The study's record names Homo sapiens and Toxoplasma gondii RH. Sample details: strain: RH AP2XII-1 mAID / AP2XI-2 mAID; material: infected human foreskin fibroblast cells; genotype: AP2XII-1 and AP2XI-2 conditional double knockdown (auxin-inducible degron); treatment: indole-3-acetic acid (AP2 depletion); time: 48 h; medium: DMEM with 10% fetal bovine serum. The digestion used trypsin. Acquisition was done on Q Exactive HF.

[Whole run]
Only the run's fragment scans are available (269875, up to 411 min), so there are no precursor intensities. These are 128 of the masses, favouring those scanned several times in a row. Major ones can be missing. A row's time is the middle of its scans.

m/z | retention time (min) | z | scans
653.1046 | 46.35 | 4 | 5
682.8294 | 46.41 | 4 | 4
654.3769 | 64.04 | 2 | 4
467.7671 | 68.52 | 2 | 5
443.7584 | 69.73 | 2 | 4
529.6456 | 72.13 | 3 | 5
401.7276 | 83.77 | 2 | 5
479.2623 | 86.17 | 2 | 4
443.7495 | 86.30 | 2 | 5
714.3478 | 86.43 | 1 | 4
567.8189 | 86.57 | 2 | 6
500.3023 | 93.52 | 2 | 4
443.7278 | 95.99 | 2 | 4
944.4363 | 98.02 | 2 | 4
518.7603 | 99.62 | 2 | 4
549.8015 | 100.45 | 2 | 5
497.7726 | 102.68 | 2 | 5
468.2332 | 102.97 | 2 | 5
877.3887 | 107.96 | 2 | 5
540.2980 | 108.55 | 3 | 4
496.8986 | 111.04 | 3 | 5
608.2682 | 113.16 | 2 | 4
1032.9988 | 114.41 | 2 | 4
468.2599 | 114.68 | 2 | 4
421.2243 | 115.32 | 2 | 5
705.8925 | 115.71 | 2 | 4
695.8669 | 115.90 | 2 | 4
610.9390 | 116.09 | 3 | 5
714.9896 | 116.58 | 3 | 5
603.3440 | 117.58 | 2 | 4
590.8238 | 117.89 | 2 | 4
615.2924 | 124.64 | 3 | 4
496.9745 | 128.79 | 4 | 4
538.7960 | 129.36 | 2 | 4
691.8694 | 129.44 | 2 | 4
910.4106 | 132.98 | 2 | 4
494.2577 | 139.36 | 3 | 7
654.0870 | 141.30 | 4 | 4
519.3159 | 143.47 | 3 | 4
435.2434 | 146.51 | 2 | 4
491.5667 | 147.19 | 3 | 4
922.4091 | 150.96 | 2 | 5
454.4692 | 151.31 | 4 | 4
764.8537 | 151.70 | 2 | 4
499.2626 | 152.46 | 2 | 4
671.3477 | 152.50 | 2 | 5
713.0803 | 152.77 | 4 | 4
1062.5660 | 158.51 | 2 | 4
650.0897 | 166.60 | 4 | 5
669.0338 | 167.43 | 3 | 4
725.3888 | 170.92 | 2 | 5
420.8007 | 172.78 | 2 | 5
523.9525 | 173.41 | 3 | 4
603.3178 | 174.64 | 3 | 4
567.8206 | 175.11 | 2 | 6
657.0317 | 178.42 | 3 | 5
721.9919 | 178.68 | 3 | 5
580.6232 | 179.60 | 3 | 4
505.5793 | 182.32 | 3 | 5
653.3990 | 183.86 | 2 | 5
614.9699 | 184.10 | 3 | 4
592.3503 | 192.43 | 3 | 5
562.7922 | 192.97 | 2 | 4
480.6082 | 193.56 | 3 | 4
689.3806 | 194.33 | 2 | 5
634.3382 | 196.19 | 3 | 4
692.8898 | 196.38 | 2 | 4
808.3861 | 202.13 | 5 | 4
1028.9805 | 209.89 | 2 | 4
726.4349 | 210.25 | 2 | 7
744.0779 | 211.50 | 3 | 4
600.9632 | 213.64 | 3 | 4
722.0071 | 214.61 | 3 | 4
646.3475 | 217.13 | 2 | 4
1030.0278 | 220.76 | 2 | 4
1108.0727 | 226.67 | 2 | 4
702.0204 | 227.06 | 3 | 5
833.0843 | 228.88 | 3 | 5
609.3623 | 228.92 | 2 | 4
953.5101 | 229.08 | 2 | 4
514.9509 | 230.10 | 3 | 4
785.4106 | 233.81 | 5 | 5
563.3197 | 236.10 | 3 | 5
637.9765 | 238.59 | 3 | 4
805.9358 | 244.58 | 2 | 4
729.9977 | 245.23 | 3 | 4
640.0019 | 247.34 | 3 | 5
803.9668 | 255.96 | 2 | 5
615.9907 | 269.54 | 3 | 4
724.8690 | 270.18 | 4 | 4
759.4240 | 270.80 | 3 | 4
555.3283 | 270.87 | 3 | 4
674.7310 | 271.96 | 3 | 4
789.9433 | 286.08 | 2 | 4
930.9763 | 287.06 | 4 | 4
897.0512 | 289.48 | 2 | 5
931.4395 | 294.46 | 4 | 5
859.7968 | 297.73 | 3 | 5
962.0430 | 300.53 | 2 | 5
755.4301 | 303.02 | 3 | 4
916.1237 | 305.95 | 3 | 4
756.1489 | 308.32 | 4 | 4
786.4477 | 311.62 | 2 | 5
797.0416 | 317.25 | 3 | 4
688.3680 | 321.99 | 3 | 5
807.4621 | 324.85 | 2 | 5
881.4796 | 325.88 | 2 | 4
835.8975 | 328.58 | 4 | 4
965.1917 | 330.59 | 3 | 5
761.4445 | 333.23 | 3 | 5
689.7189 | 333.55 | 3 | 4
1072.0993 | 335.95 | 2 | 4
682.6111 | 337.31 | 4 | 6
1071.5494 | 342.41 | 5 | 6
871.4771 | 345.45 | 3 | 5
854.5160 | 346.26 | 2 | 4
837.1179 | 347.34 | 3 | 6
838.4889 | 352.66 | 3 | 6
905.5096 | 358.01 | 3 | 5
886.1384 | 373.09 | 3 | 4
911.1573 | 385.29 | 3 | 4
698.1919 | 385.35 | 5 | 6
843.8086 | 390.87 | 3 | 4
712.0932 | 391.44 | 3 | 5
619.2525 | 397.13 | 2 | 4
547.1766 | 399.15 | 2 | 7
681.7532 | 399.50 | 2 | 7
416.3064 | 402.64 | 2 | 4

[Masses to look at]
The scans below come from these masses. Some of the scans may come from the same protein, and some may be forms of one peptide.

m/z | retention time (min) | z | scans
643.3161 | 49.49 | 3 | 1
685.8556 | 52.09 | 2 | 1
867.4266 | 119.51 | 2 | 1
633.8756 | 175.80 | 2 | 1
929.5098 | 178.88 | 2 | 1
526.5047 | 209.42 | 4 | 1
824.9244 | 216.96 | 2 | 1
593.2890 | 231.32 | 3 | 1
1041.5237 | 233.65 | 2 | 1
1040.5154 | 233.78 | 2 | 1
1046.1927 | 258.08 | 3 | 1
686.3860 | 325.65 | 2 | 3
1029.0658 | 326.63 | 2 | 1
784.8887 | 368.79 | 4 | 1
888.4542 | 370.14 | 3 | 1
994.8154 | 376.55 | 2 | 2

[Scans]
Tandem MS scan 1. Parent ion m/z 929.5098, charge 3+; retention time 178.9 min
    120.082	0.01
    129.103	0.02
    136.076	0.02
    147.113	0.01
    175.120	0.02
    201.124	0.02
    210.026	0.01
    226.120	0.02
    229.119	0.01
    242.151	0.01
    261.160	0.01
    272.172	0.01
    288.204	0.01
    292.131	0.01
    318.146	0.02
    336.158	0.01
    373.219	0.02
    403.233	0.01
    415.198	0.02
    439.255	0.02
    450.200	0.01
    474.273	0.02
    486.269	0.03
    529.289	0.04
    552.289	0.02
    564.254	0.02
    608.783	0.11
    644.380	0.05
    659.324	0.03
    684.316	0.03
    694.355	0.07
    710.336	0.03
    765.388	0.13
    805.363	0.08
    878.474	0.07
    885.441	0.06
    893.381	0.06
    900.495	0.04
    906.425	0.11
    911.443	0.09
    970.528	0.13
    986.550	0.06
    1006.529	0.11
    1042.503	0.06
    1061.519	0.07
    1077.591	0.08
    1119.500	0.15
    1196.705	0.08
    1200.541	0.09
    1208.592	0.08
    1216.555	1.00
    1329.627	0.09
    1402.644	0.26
Putative IDs:
1. KVILQEQMLLQQQQAQLAGYAVER picked at isotope +1 [very likely, 85%]
2. something unlisted [long shot, 15%]
Source protein: Zinc finger (CCCH type) motif-containing protein (BN1205_071440, B9QM08, Toxoplasma gondii)
Fragment ions:
- 175.120: y1
- 403.233: y3
- 474.273: y4
- 694.355: y6
- 765.388: y7
- 878.474: y8
- 1006.529: y9
- 970.528: b8
- 1196.705: b10
- 229.119: y4-NH3++
- 136.076: Imm-Y

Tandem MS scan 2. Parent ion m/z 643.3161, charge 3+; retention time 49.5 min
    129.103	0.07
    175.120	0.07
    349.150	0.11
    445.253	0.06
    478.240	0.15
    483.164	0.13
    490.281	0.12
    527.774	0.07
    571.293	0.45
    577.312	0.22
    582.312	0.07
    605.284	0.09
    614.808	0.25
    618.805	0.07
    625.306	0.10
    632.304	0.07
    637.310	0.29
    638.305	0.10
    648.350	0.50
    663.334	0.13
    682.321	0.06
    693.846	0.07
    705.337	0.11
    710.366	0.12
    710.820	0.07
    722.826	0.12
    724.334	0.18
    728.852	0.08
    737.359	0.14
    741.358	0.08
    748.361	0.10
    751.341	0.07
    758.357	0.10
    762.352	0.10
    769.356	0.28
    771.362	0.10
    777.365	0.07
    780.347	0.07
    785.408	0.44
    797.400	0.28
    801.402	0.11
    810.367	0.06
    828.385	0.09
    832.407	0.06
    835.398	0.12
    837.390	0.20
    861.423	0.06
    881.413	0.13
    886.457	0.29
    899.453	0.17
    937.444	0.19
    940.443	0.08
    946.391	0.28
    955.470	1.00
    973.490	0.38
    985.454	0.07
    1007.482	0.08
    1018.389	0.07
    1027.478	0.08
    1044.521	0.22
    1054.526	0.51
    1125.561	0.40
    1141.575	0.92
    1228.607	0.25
Putative IDs:
1. QPASASSASPASTHASPAFR [near certain, 99%]
Source protein: N-acetyltransferase B complex (NatB) non catalytic subunit (BN1205_045650, V4ZCZ1, Toxoplasma gondii)
Fragment ions:
- 175.120: y1
- 490.281: y4
- 577.312: y5
- 648.350: y6
- 785.408: y7
- 886.457: y8
- 973.490: y9
- 1044.521: y10
- 1141.575: y11
- 571.293: y11++
- 1228.607: y12
- 614.808: y12++
- 693.846: y14++
- 737.359: y15++
- 955.470: y9-H2O
- 478.240: y9-H2O++
- 728.852: y15-NH3++
- 682.321: b8-H2O
- 769.356: b9-H2O
- 937.444: b11-H2O
- 637.310: precursor-H2O+++

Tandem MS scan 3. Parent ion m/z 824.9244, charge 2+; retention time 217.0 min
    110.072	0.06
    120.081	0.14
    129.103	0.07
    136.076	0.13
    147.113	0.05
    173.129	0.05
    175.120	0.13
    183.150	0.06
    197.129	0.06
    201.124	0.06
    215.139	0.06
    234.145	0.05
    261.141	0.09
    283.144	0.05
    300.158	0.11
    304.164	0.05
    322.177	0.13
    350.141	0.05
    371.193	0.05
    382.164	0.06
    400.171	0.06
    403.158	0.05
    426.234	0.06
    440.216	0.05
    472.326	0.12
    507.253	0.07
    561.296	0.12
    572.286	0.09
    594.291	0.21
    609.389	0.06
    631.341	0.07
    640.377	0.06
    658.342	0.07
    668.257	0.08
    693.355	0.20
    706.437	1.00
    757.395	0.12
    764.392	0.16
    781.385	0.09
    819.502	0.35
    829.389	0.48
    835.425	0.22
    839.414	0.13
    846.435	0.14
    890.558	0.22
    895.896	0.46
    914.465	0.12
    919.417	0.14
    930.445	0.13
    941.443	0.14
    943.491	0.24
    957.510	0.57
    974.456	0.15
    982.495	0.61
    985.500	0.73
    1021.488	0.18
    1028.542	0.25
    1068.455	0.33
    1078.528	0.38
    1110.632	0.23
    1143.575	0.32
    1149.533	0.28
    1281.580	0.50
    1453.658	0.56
Putative IDs:
1. DALASYAHILSC[Carbamidomethyl]ISK [near certain, 99%]
Source protein: N-acetyltransferase B complex (NatB) non catalytic subunit (BN1205_045650, V4ZCZ1, Toxoplasma gondii)
Fragment ions:
- 147.113: y1
- 234.145: y2
- 507.253: y4
- 594.291: y5
- 957.510: y8
- 1028.542: y9
- 300.158: b3
- 371.193: b4
- 829.389: b8
- 129.103: y1-H2O
- 440.216: b5-H2O
- 110.072: Imm-H
- 136.076: Imm-Y

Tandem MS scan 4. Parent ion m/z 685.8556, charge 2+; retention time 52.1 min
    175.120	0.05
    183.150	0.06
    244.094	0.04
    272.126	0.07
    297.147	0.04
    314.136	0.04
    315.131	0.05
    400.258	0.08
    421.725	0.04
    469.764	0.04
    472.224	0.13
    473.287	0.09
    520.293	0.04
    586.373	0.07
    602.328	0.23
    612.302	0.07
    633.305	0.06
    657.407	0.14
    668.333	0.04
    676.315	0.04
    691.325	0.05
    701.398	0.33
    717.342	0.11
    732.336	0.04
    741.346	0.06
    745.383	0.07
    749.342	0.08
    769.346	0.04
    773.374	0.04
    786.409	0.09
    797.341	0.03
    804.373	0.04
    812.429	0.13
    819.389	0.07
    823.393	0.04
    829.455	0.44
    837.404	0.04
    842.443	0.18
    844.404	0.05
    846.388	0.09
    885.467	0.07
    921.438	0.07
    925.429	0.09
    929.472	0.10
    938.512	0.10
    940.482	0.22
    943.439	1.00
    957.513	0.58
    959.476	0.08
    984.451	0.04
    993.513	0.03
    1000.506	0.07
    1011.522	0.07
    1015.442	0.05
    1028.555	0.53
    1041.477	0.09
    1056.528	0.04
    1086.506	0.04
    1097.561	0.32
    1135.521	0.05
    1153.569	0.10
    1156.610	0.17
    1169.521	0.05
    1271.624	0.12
Putative IDs:
1. VDGAAQQVEAINR [near certain, 99%]
Source protein: N-acetyltransferase B complex (NatB) non catalytic subunit (BN1205_045650, V4ZCZ1, Toxoplasma gondii)
Fragment ions:
- 175.120: y1
- 473.287: y4
- 602.328: y5
- 701.398: y6
- 829.455: y7
- 957.513: y8
- 1028.555: y9
- 1156.610: y11
- 1271.624: y12
- 272.126: b3
- 812.429: y7-NH3
- 940.482: y8-NH3
- 1011.522: y9-NH3
- 244.094: int(DGA)
- 315.131: int(DGAA)

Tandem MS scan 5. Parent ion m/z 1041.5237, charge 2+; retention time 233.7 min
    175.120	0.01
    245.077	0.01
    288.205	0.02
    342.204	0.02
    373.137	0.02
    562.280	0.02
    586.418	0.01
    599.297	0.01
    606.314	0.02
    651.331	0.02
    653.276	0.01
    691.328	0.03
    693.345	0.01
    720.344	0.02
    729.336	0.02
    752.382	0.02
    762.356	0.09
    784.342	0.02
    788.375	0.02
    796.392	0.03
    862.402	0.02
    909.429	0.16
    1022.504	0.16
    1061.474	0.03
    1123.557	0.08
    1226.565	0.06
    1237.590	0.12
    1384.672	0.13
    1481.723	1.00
Putative IDs:
1. LLDEQPFNTLFAENC[Carbamidomethyl]IR picked at isotope +2 [near certain, 99%]
Source protein: N-acetyltransferase B complex (NatB) non catalytic subunit (BN1205_045650, V4ZCZ1, Toxoplasma gondii)
Fragment ions:
- 175.120: y1
- 288.205: y2
- 562.280: y4
- 691.328: y5
- 762.356: y6
- 909.429: y7
- 1022.504: y8
- 1123.557: y9
- 1237.590: y10
- 1384.672: y11
- 1481.723: y12
- 342.204: b3
- 599.297: b5
- 796.392: y13-H2O++
- 245.077: int(DE)
- 373.137: int(DEQ)

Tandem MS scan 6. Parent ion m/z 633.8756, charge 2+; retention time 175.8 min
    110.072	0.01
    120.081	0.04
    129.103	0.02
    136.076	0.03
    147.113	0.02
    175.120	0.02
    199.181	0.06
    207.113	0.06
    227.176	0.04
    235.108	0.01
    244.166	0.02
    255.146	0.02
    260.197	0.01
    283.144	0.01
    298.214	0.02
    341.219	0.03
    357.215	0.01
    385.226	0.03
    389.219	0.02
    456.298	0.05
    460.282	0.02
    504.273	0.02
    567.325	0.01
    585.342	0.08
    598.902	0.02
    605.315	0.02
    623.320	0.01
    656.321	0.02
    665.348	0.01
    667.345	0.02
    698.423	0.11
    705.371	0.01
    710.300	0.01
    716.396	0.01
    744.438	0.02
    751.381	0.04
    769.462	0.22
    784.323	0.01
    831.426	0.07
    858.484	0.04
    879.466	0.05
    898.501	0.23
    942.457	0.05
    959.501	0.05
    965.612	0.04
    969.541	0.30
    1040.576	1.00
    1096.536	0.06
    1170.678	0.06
Putative IDs:
1. LIAAEALEALPR [near certain, 99%]
Source protein: N-acetyltransferase B complex (NatB) non catalytic subunit (BN1205_045650, V4ZCZ1, Toxoplasma gondii)
Fragment ions:
- 175.120: y1
- 456.298: y4
- 585.342: y5
- 698.423: y6
- 769.462: y7
- 898.501: y8
- 969.541: y9
- 1040.576: y10
- 227.176: b2
- 298.214: b3
- 255.146: y2-NH3
- 567.325: y5-H2O
- 199.181: a2

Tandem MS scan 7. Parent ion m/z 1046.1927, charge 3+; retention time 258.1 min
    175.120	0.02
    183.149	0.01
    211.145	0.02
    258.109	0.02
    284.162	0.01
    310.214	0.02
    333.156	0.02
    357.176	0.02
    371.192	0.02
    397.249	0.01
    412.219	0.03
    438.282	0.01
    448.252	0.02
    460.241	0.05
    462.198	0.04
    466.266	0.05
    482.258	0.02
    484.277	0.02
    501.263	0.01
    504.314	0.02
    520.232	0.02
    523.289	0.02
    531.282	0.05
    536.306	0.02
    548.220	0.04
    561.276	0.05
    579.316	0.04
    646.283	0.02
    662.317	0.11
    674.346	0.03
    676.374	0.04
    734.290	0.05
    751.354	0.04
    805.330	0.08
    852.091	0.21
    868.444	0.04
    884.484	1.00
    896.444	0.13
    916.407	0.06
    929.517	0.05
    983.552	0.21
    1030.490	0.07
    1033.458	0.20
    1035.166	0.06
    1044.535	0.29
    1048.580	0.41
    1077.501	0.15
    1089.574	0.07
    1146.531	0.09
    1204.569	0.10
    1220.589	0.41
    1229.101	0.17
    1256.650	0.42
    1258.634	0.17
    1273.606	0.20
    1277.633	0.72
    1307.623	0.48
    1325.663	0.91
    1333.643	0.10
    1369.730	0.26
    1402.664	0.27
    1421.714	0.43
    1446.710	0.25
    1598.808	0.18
Putative IDs:
1. [Gln->pyro-Glu]-QNGQHGEALDLLAAHNDLC[Carbamidomethyl]LVPGEELALR [very likely, 90%]
Source protein: N-acetyltransferase B complex (NatB) non catalytic subunit (BN1205_045650, V4ZCZ1, Toxoplasma gondii)
Fragment ions:
- 175.120: y1
- 884.484: y8
- 983.552: y9
- 1256.650: y11
- 1369.730: y12
- 1598.808: y14
- 868.444: y15++
- 548.220: b5
- 734.290: b7
- 805.330: b8
- 1146.531: b11
- 1077.501: b20++
- 676.374: y12-H2O++
- 258.109: int(GEA)
- 371.192: int(GEAL)
Probable second peptide in the scan: LPVSSPPPLVGDVC[Carbamidomethyl]TLVEGGDDRIEAPSEK/3 at m/z 1045.20, with b2 211.145, b3 310.214, y4 460.241, b5 484.277, y9 1044.535, y12 1273.606

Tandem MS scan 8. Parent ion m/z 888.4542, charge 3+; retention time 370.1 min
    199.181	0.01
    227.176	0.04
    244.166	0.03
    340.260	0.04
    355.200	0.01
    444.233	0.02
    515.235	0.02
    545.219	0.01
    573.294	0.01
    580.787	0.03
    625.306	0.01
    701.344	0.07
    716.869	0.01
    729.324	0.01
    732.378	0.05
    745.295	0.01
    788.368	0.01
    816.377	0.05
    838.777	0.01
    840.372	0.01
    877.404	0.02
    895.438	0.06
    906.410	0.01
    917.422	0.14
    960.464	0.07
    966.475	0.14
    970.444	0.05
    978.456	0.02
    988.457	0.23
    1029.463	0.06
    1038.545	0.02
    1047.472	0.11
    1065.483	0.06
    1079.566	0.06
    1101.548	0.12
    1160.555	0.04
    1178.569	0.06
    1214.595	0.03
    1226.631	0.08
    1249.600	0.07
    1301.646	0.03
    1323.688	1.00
Putative IDs:
1. AGASGFSADLTSLALSLLATDGAEAEPK [very likely, 90%]
Source protein: N-acetyltransferase B complex (NatB) non catalytic subunit (BN1205_045650, V4ZCZ1, Toxoplasma gondii)
Fragment ions:
- 244.166: y2
- 573.294: y5
- 701.344: y7
- 816.377: y8
- 917.422: y9
- 988.457: y10
- 1101.548: y11
- 1301.646: y13
- 877.404: b10
- 978.456: b11
- 1065.483: b12
- 1178.569: b13
- 1249.600: b14
- 355.200: y3-H2O
- 970.444: y10-H2O
- 1047.472: b12-H2O
- 1160.555: b13-H2O
Probable second peptide in the scan: LILLPFIAYGGSWLGR/2 at m/z 888.52, with b2 227.176, b3 340.260, y7 732.378, y8 895.438, y9 966.475, y10 1079.566, y11 1226.631, y12 1323.688

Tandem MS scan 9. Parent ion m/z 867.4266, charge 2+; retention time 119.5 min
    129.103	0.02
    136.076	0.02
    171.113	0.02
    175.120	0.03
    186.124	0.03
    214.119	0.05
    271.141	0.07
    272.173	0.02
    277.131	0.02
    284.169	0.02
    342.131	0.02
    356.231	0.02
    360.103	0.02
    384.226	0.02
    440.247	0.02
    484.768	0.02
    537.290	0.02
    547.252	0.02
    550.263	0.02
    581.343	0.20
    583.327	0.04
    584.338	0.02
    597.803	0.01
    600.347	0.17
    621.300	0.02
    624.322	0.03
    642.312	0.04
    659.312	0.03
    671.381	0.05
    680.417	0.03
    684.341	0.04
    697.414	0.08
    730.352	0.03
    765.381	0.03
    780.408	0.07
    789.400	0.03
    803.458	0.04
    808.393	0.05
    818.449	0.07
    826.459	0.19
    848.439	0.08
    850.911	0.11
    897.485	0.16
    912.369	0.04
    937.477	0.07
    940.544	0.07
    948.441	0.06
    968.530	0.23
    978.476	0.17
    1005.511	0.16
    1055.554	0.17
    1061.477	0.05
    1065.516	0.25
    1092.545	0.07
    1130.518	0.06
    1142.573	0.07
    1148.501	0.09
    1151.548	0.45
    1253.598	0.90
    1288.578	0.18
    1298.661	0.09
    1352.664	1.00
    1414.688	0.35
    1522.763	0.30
Putative IDs:
1. RQWLLEAASSSADVGSG [very likely, 90%]
Source protein: N-acetyltransferase B complex (NatB) non catalytic subunit (BN1205_045650, V4ZCZ1, Toxoplasma gondii)
Fragment ions:
- 584.338: b4
- 697.414: b5
- 826.459: b6
- 897.485: b7
- 968.530: b8
- 484.768: b8++
- 1055.554: b9
- 1142.573: b10
- 642.312: b12-NH3++

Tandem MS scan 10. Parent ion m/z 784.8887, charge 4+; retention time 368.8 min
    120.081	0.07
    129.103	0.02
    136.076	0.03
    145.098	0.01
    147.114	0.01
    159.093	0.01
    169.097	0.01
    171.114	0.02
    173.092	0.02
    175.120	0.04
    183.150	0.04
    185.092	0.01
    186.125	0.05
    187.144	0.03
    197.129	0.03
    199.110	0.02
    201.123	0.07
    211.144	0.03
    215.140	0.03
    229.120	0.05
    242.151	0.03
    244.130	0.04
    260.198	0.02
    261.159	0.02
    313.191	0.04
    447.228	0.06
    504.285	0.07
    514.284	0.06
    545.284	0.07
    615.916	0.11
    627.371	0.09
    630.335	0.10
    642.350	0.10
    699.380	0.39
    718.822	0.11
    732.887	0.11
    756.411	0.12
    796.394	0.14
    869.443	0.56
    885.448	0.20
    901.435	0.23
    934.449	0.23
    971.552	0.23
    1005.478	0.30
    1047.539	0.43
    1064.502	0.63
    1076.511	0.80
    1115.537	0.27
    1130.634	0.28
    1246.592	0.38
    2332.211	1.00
Putative IDs:
1. RYPPLEETEEVTAFLDAVAASTTGHFER [very likely, 90%]
Source protein: N-acetyltransferase B complex (NatB) non catalytic subunit (BN1205_045650, V4ZCZ1, Toxoplasma gondii)
Fragment ions:
- 175.120: y1
- 934.449: y8
- 1005.478: y9
- 1076.511: y10
- 514.284: b4
- 627.371: b5
- 756.411: b6
- 885.448: b7
- 1115.537: b9
- 1246.592: b23++
- 242.151: int(AVA)
- 447.228: int(AFLD)
- 120.081: Imm-F
- 136.076: Imm-Y

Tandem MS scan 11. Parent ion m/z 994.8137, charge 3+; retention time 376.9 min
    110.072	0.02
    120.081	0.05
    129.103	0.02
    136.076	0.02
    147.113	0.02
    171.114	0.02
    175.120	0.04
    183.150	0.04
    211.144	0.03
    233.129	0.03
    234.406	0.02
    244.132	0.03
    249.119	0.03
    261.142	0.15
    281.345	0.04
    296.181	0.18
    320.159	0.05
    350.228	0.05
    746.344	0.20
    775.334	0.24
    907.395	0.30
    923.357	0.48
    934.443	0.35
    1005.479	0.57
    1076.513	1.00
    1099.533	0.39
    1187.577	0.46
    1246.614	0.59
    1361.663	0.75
Putative IDs:
1. YPPLEETEEVTAFLDAVAASTTGHFER picked at isotope +2 [very likely, 90%]
Source protein: N-acetyltransferase B complex (NatB) non catalytic subunit (BN1205_045650, V4ZCZ1, Toxoplasma gondii)
Fragment ions:
- 175.120: y1
- 746.344: y6
- 934.443: y8
- 1005.479: y9
- 1076.513: y10
- 1246.614: y12
- 1361.663: y13
- 233.129: a2
- 171.114: int(AV)
- 183.150: int(PL-CO)
- 211.144: int(PL)
- 320.159: int(TAF)
- 110.072: Imm-H
- 120.081: Imm-F
- 136.076: Imm-Y

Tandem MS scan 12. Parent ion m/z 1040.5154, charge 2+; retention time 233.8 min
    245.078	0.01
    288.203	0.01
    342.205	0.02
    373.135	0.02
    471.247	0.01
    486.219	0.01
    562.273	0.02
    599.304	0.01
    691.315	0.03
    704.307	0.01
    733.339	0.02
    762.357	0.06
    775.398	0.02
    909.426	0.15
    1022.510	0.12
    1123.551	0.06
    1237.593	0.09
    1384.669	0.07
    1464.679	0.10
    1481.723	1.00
Putative IDs:
1. LLDEQPFNTLFAENC[Carbamidomethyl]IR [near certain, 99%]
Source protein: N-acetyltransferase B complex (NatB) non catalytic subunit (BN1205_045650, V4ZCZ1, Toxoplasma gondii)
Fragment ions:
- 288.203: y2
- 562.273: y4
- 691.315: y5
- 762.357: y6
- 909.426: y7
- 1022.510: y8
- 1123.551: y9
- 1237.593: y10
- 1384.669: y11
- 1481.723: y12
- 342.205: b3
- 471.247: b4
- 599.304: b5
- 245.078: int(DE)
- 373.135: int(DEQ)
- 486.219: int(LDEQ)

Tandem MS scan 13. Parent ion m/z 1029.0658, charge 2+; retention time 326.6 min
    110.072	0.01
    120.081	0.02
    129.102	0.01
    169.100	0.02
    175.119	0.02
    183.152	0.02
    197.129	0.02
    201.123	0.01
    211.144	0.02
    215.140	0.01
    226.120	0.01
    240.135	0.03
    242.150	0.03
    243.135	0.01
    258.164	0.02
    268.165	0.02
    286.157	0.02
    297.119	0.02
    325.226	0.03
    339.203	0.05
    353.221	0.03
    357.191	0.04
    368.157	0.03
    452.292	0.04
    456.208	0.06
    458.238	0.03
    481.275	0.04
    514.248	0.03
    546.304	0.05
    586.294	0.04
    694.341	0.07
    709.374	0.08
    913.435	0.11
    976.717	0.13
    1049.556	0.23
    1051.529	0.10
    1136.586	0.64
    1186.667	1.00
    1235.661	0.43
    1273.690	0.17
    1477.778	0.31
Putative IDs:
1. VPAAIQELVSTSTTLLGSGGR [near certain, 99%]
Source protein: Zinc finger (CCCH type) motif-containing protein (BN1205_071440, B9QM08, Toxoplasma gondii)
Fragment ions:
- 175.119: y1
- 546.304: y6
- 1049.556: y11
- 1136.586: y12
- 1235.661: y13
- 1477.778: y15
- 197.129: b2
- 268.165: b3
- 339.203: b4
- 452.292: b5
- 709.374: b7
- 215.140: int(TL)
- 240.135: int(PAA)
- 242.150: int(IQ)
- 243.135: int(EL)
- 353.221: int(PAAI)
- 481.275: int(PAAIQ)

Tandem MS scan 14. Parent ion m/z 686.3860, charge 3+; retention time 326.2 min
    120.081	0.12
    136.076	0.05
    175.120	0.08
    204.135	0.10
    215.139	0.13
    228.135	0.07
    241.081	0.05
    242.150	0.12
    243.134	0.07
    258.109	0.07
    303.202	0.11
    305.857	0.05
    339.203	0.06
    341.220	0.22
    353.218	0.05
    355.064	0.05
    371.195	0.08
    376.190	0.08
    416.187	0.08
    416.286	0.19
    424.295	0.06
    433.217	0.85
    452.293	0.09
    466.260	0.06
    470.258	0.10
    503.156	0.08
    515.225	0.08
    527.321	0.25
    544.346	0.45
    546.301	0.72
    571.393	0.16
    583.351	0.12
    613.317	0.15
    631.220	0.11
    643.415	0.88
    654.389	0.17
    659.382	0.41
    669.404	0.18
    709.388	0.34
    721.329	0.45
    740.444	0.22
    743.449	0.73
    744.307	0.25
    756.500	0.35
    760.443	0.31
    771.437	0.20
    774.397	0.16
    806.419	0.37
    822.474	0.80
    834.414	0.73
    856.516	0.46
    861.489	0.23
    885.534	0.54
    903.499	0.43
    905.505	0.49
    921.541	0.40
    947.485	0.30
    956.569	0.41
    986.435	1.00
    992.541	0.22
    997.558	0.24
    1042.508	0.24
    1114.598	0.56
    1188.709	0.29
The same neutral mass as scan 13, in a different charge state and at about the same time. The peaks in common include that scan's b4, b5, b7, y1 and y6.
Putative IDs:
1. VPAAIQELVSTSTTLLGSGGR [very likely, 90%]
Source protein: Zinc finger (CCCH type) motif-containing protein (BN1205_071440, B9QM08, Toxoplasma gondii)
Fragment ions:
- 175.120: y1
- 376.190: y4
- 433.217: y5
- 546.301: y6
- 659.382: y7
- 760.443: y8
- 861.489: y9
- 339.203: b4
- 452.293: b5
- 709.388: b7
- 822.474: b8
- 921.541: b9
- 416.187: y5-NH3
- 424.295: a5
- 353.218: int(PAAI)
- 371.195: int(IQE)
- 470.258: int(QELV)

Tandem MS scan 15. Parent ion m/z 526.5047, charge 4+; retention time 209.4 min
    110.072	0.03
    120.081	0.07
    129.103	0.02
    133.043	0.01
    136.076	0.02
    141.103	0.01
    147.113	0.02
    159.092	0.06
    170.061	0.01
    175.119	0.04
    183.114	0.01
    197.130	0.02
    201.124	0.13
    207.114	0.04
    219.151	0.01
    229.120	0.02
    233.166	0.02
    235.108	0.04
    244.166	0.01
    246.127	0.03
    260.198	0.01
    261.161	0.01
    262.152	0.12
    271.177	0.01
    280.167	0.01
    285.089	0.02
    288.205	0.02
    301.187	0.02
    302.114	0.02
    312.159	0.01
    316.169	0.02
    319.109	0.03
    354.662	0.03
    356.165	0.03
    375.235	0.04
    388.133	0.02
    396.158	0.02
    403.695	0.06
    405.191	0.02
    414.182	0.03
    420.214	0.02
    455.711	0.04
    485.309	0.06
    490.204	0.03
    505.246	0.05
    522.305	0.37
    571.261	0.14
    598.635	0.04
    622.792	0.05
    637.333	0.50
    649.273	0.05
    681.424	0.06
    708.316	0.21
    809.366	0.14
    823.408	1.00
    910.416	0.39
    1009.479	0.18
Putative IDs:
1. SAC[Carbamidomethyl]ISEIVSFVTTHGHDSR [very likely, 90%]
Source protein: N-acetyltransferase B complex (NatB) non catalytic subunit (BN1205_045650, V4ZCZ1, Toxoplasma gondii)
Fragment ions:
- 175.119: y1
- 262.152: y2
- 571.261: y5
- 708.316: y6
- 354.662: y6++
- 809.366: y7
- 405.191: y7++
- 910.416: y8
- 455.711: y8++
- 1009.479: y9
- 505.246: y9++
- 319.109: b3
- 414.182: b4-H2O
- 110.072: Imm-H
- 120.081: Imm-F
- 133.043: Imm-C(cam)
Probable second peptide in the scan: DLWDFSLR/2 at m/z 526.27, with b2 229.120, y2 288.205, y3 375.235, y4 522.305, y5 637.333, y6 823.408

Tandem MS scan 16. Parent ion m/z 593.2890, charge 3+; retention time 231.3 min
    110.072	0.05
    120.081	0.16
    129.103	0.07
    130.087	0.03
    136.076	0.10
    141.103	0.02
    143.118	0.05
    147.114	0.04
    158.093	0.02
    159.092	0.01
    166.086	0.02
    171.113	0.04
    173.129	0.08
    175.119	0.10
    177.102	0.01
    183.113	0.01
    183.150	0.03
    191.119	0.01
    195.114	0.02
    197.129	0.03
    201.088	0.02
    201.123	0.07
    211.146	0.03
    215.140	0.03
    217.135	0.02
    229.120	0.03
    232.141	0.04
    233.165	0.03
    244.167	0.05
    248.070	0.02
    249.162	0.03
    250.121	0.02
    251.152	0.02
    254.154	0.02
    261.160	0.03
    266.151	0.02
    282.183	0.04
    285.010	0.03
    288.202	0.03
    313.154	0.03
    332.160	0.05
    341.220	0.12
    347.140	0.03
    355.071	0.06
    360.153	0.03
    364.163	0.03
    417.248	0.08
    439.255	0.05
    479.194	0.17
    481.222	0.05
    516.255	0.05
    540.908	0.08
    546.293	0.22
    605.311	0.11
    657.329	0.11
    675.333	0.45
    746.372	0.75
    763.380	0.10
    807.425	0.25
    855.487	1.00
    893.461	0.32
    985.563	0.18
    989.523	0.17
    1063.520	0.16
Putative IDs:
1. KGARC[Carbamidomethyl]SYAHAEEELR picked at isotope +1 [very likely, 90%]
Source protein: Zinc finger (CCCH type) motif-containing protein (BN1205_071440, B9QM08, Toxoplasma gondii)
Fragment ions:
- 175.119: y1
- 288.202: y2
- 417.248: y3
- 546.293: y4
- 675.333: y5
- 746.372: y6
- 516.255: b9++
- 158.093: y1-NH3
- 657.329: y5-H2O
- 110.072: Imm-H
- 136.076: Imm-Y

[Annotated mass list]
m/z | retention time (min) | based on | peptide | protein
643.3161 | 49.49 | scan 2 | QPASASSASPASTHASPAFR | N-acetyltransferase B complex (NatB) non catalytic subunit (V4ZCZ1)
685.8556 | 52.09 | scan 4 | VDGAAQQVEAINR | N-acetyltransferase B complex (NatB) non catalytic subunit (V4ZCZ1)
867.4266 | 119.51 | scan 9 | RQWLLEAASSSADVGSG | N-acetyltransferase B complex (NatB) non catalytic subunit (V4ZCZ1)
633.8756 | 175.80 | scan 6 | LIAAEALEALPR | N-acetyltransferase B complex (NatB) non catalytic subunit (V4ZCZ1)
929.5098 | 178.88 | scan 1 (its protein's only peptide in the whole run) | KVILQEQMLLQQQQAQLAGYAVER picked at isotope +1 | Zinc finger (CCCH type) motif-containing protein (B9QM08) (rests on one peptide)
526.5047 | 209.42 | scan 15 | SAC[Carbamidomethyl]ISEIVSFVTTHGHDSR | N-acetyltransferase B complex (NatB) non catalytic subunit (V4ZCZ1)
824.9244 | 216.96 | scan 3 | DALASYAHILSC[Carbamidomethyl]ISK | N-acetyltransferase B complex (NatB) non catalytic subunit (V4ZCZ1)
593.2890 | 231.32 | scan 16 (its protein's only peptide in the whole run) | KGARC[Carbamidomethyl]SYAHAEEELR picked at isotope +1 | Zinc finger (CCCH type) motif-containing protein (B9QM08) (rests on one peptide)
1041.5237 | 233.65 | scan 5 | LLDEQPFNTLFAENC[Carbamidomethyl]IR picked at isotope +2 | N-acetyltransferase B complex (NatB) non catalytic subunit (V4ZCZ1)
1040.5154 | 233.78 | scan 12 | LLDEQPFNTLFAENC[Carbamidomethyl]IR | N-acetyltransferase B complex (NatB) non catalytic subunit (V4ZCZ1)
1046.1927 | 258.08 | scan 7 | [Gln->pyro-Glu]-QNGQHGEALDLLAAHNDLC[Carbamidomethyl]LVPGEELALR | N-acetyltransferase B complex (NatB) non catalytic subunit (V4ZCZ1)
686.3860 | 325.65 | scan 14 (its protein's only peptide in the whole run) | VPAAIQELVSTSTTLLGSGGR | Zinc finger (CCCH type) motif-containing protein (B9QM08) (rests on one peptide)
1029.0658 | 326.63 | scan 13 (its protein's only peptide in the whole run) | VPAAIQELVSTSTTLLGSGGR | Zinc finger (CCCH type) motif-containing protein (B9QM08) (rests on one peptide)
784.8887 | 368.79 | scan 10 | RYPPLEETEEVTAFLDAVAASTTGHFER | N-acetyltransferase B complex (NatB) non catalytic subunit (V4ZCZ1)
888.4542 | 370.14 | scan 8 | AGASGFSADLTSLALSLLATDGAEAEPK | N-acetyltransferase B complex (NatB) non catalytic subunit (V4ZCZ1)
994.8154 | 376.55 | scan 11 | YPPLEETEEVTAFLDAVAASTTGHFER picked at isotope +2 | N-acetyltransferase B complex (NatB) non catalytic subunit (V4ZCZ1)

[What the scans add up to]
- Scans 1, 13, 14 and 16: 3 peptides of Zinc finger (CCCH type) motif-containing protein (BN1205_071440, B9QM08, Toxoplasma gondii). These scans cover residues 197-220, 468-482 and 586-606 of its 1199 residues.
- Scans 2, 3, 4, 5, 6, 7, 8, 9, 10, 11, 12 and 15: 11 peptides of N-acetyltransferase B complex (NatB) non catalytic subunit (BN1205_045650, V4ZCZ1, Toxoplasma gondii). These scans cover residues 108-135, 226-254, 274-290, 364-382, 577-596, 760-787, 841-853, 889-900, 1346-1360 and 1366-1382 of its 1382 residues.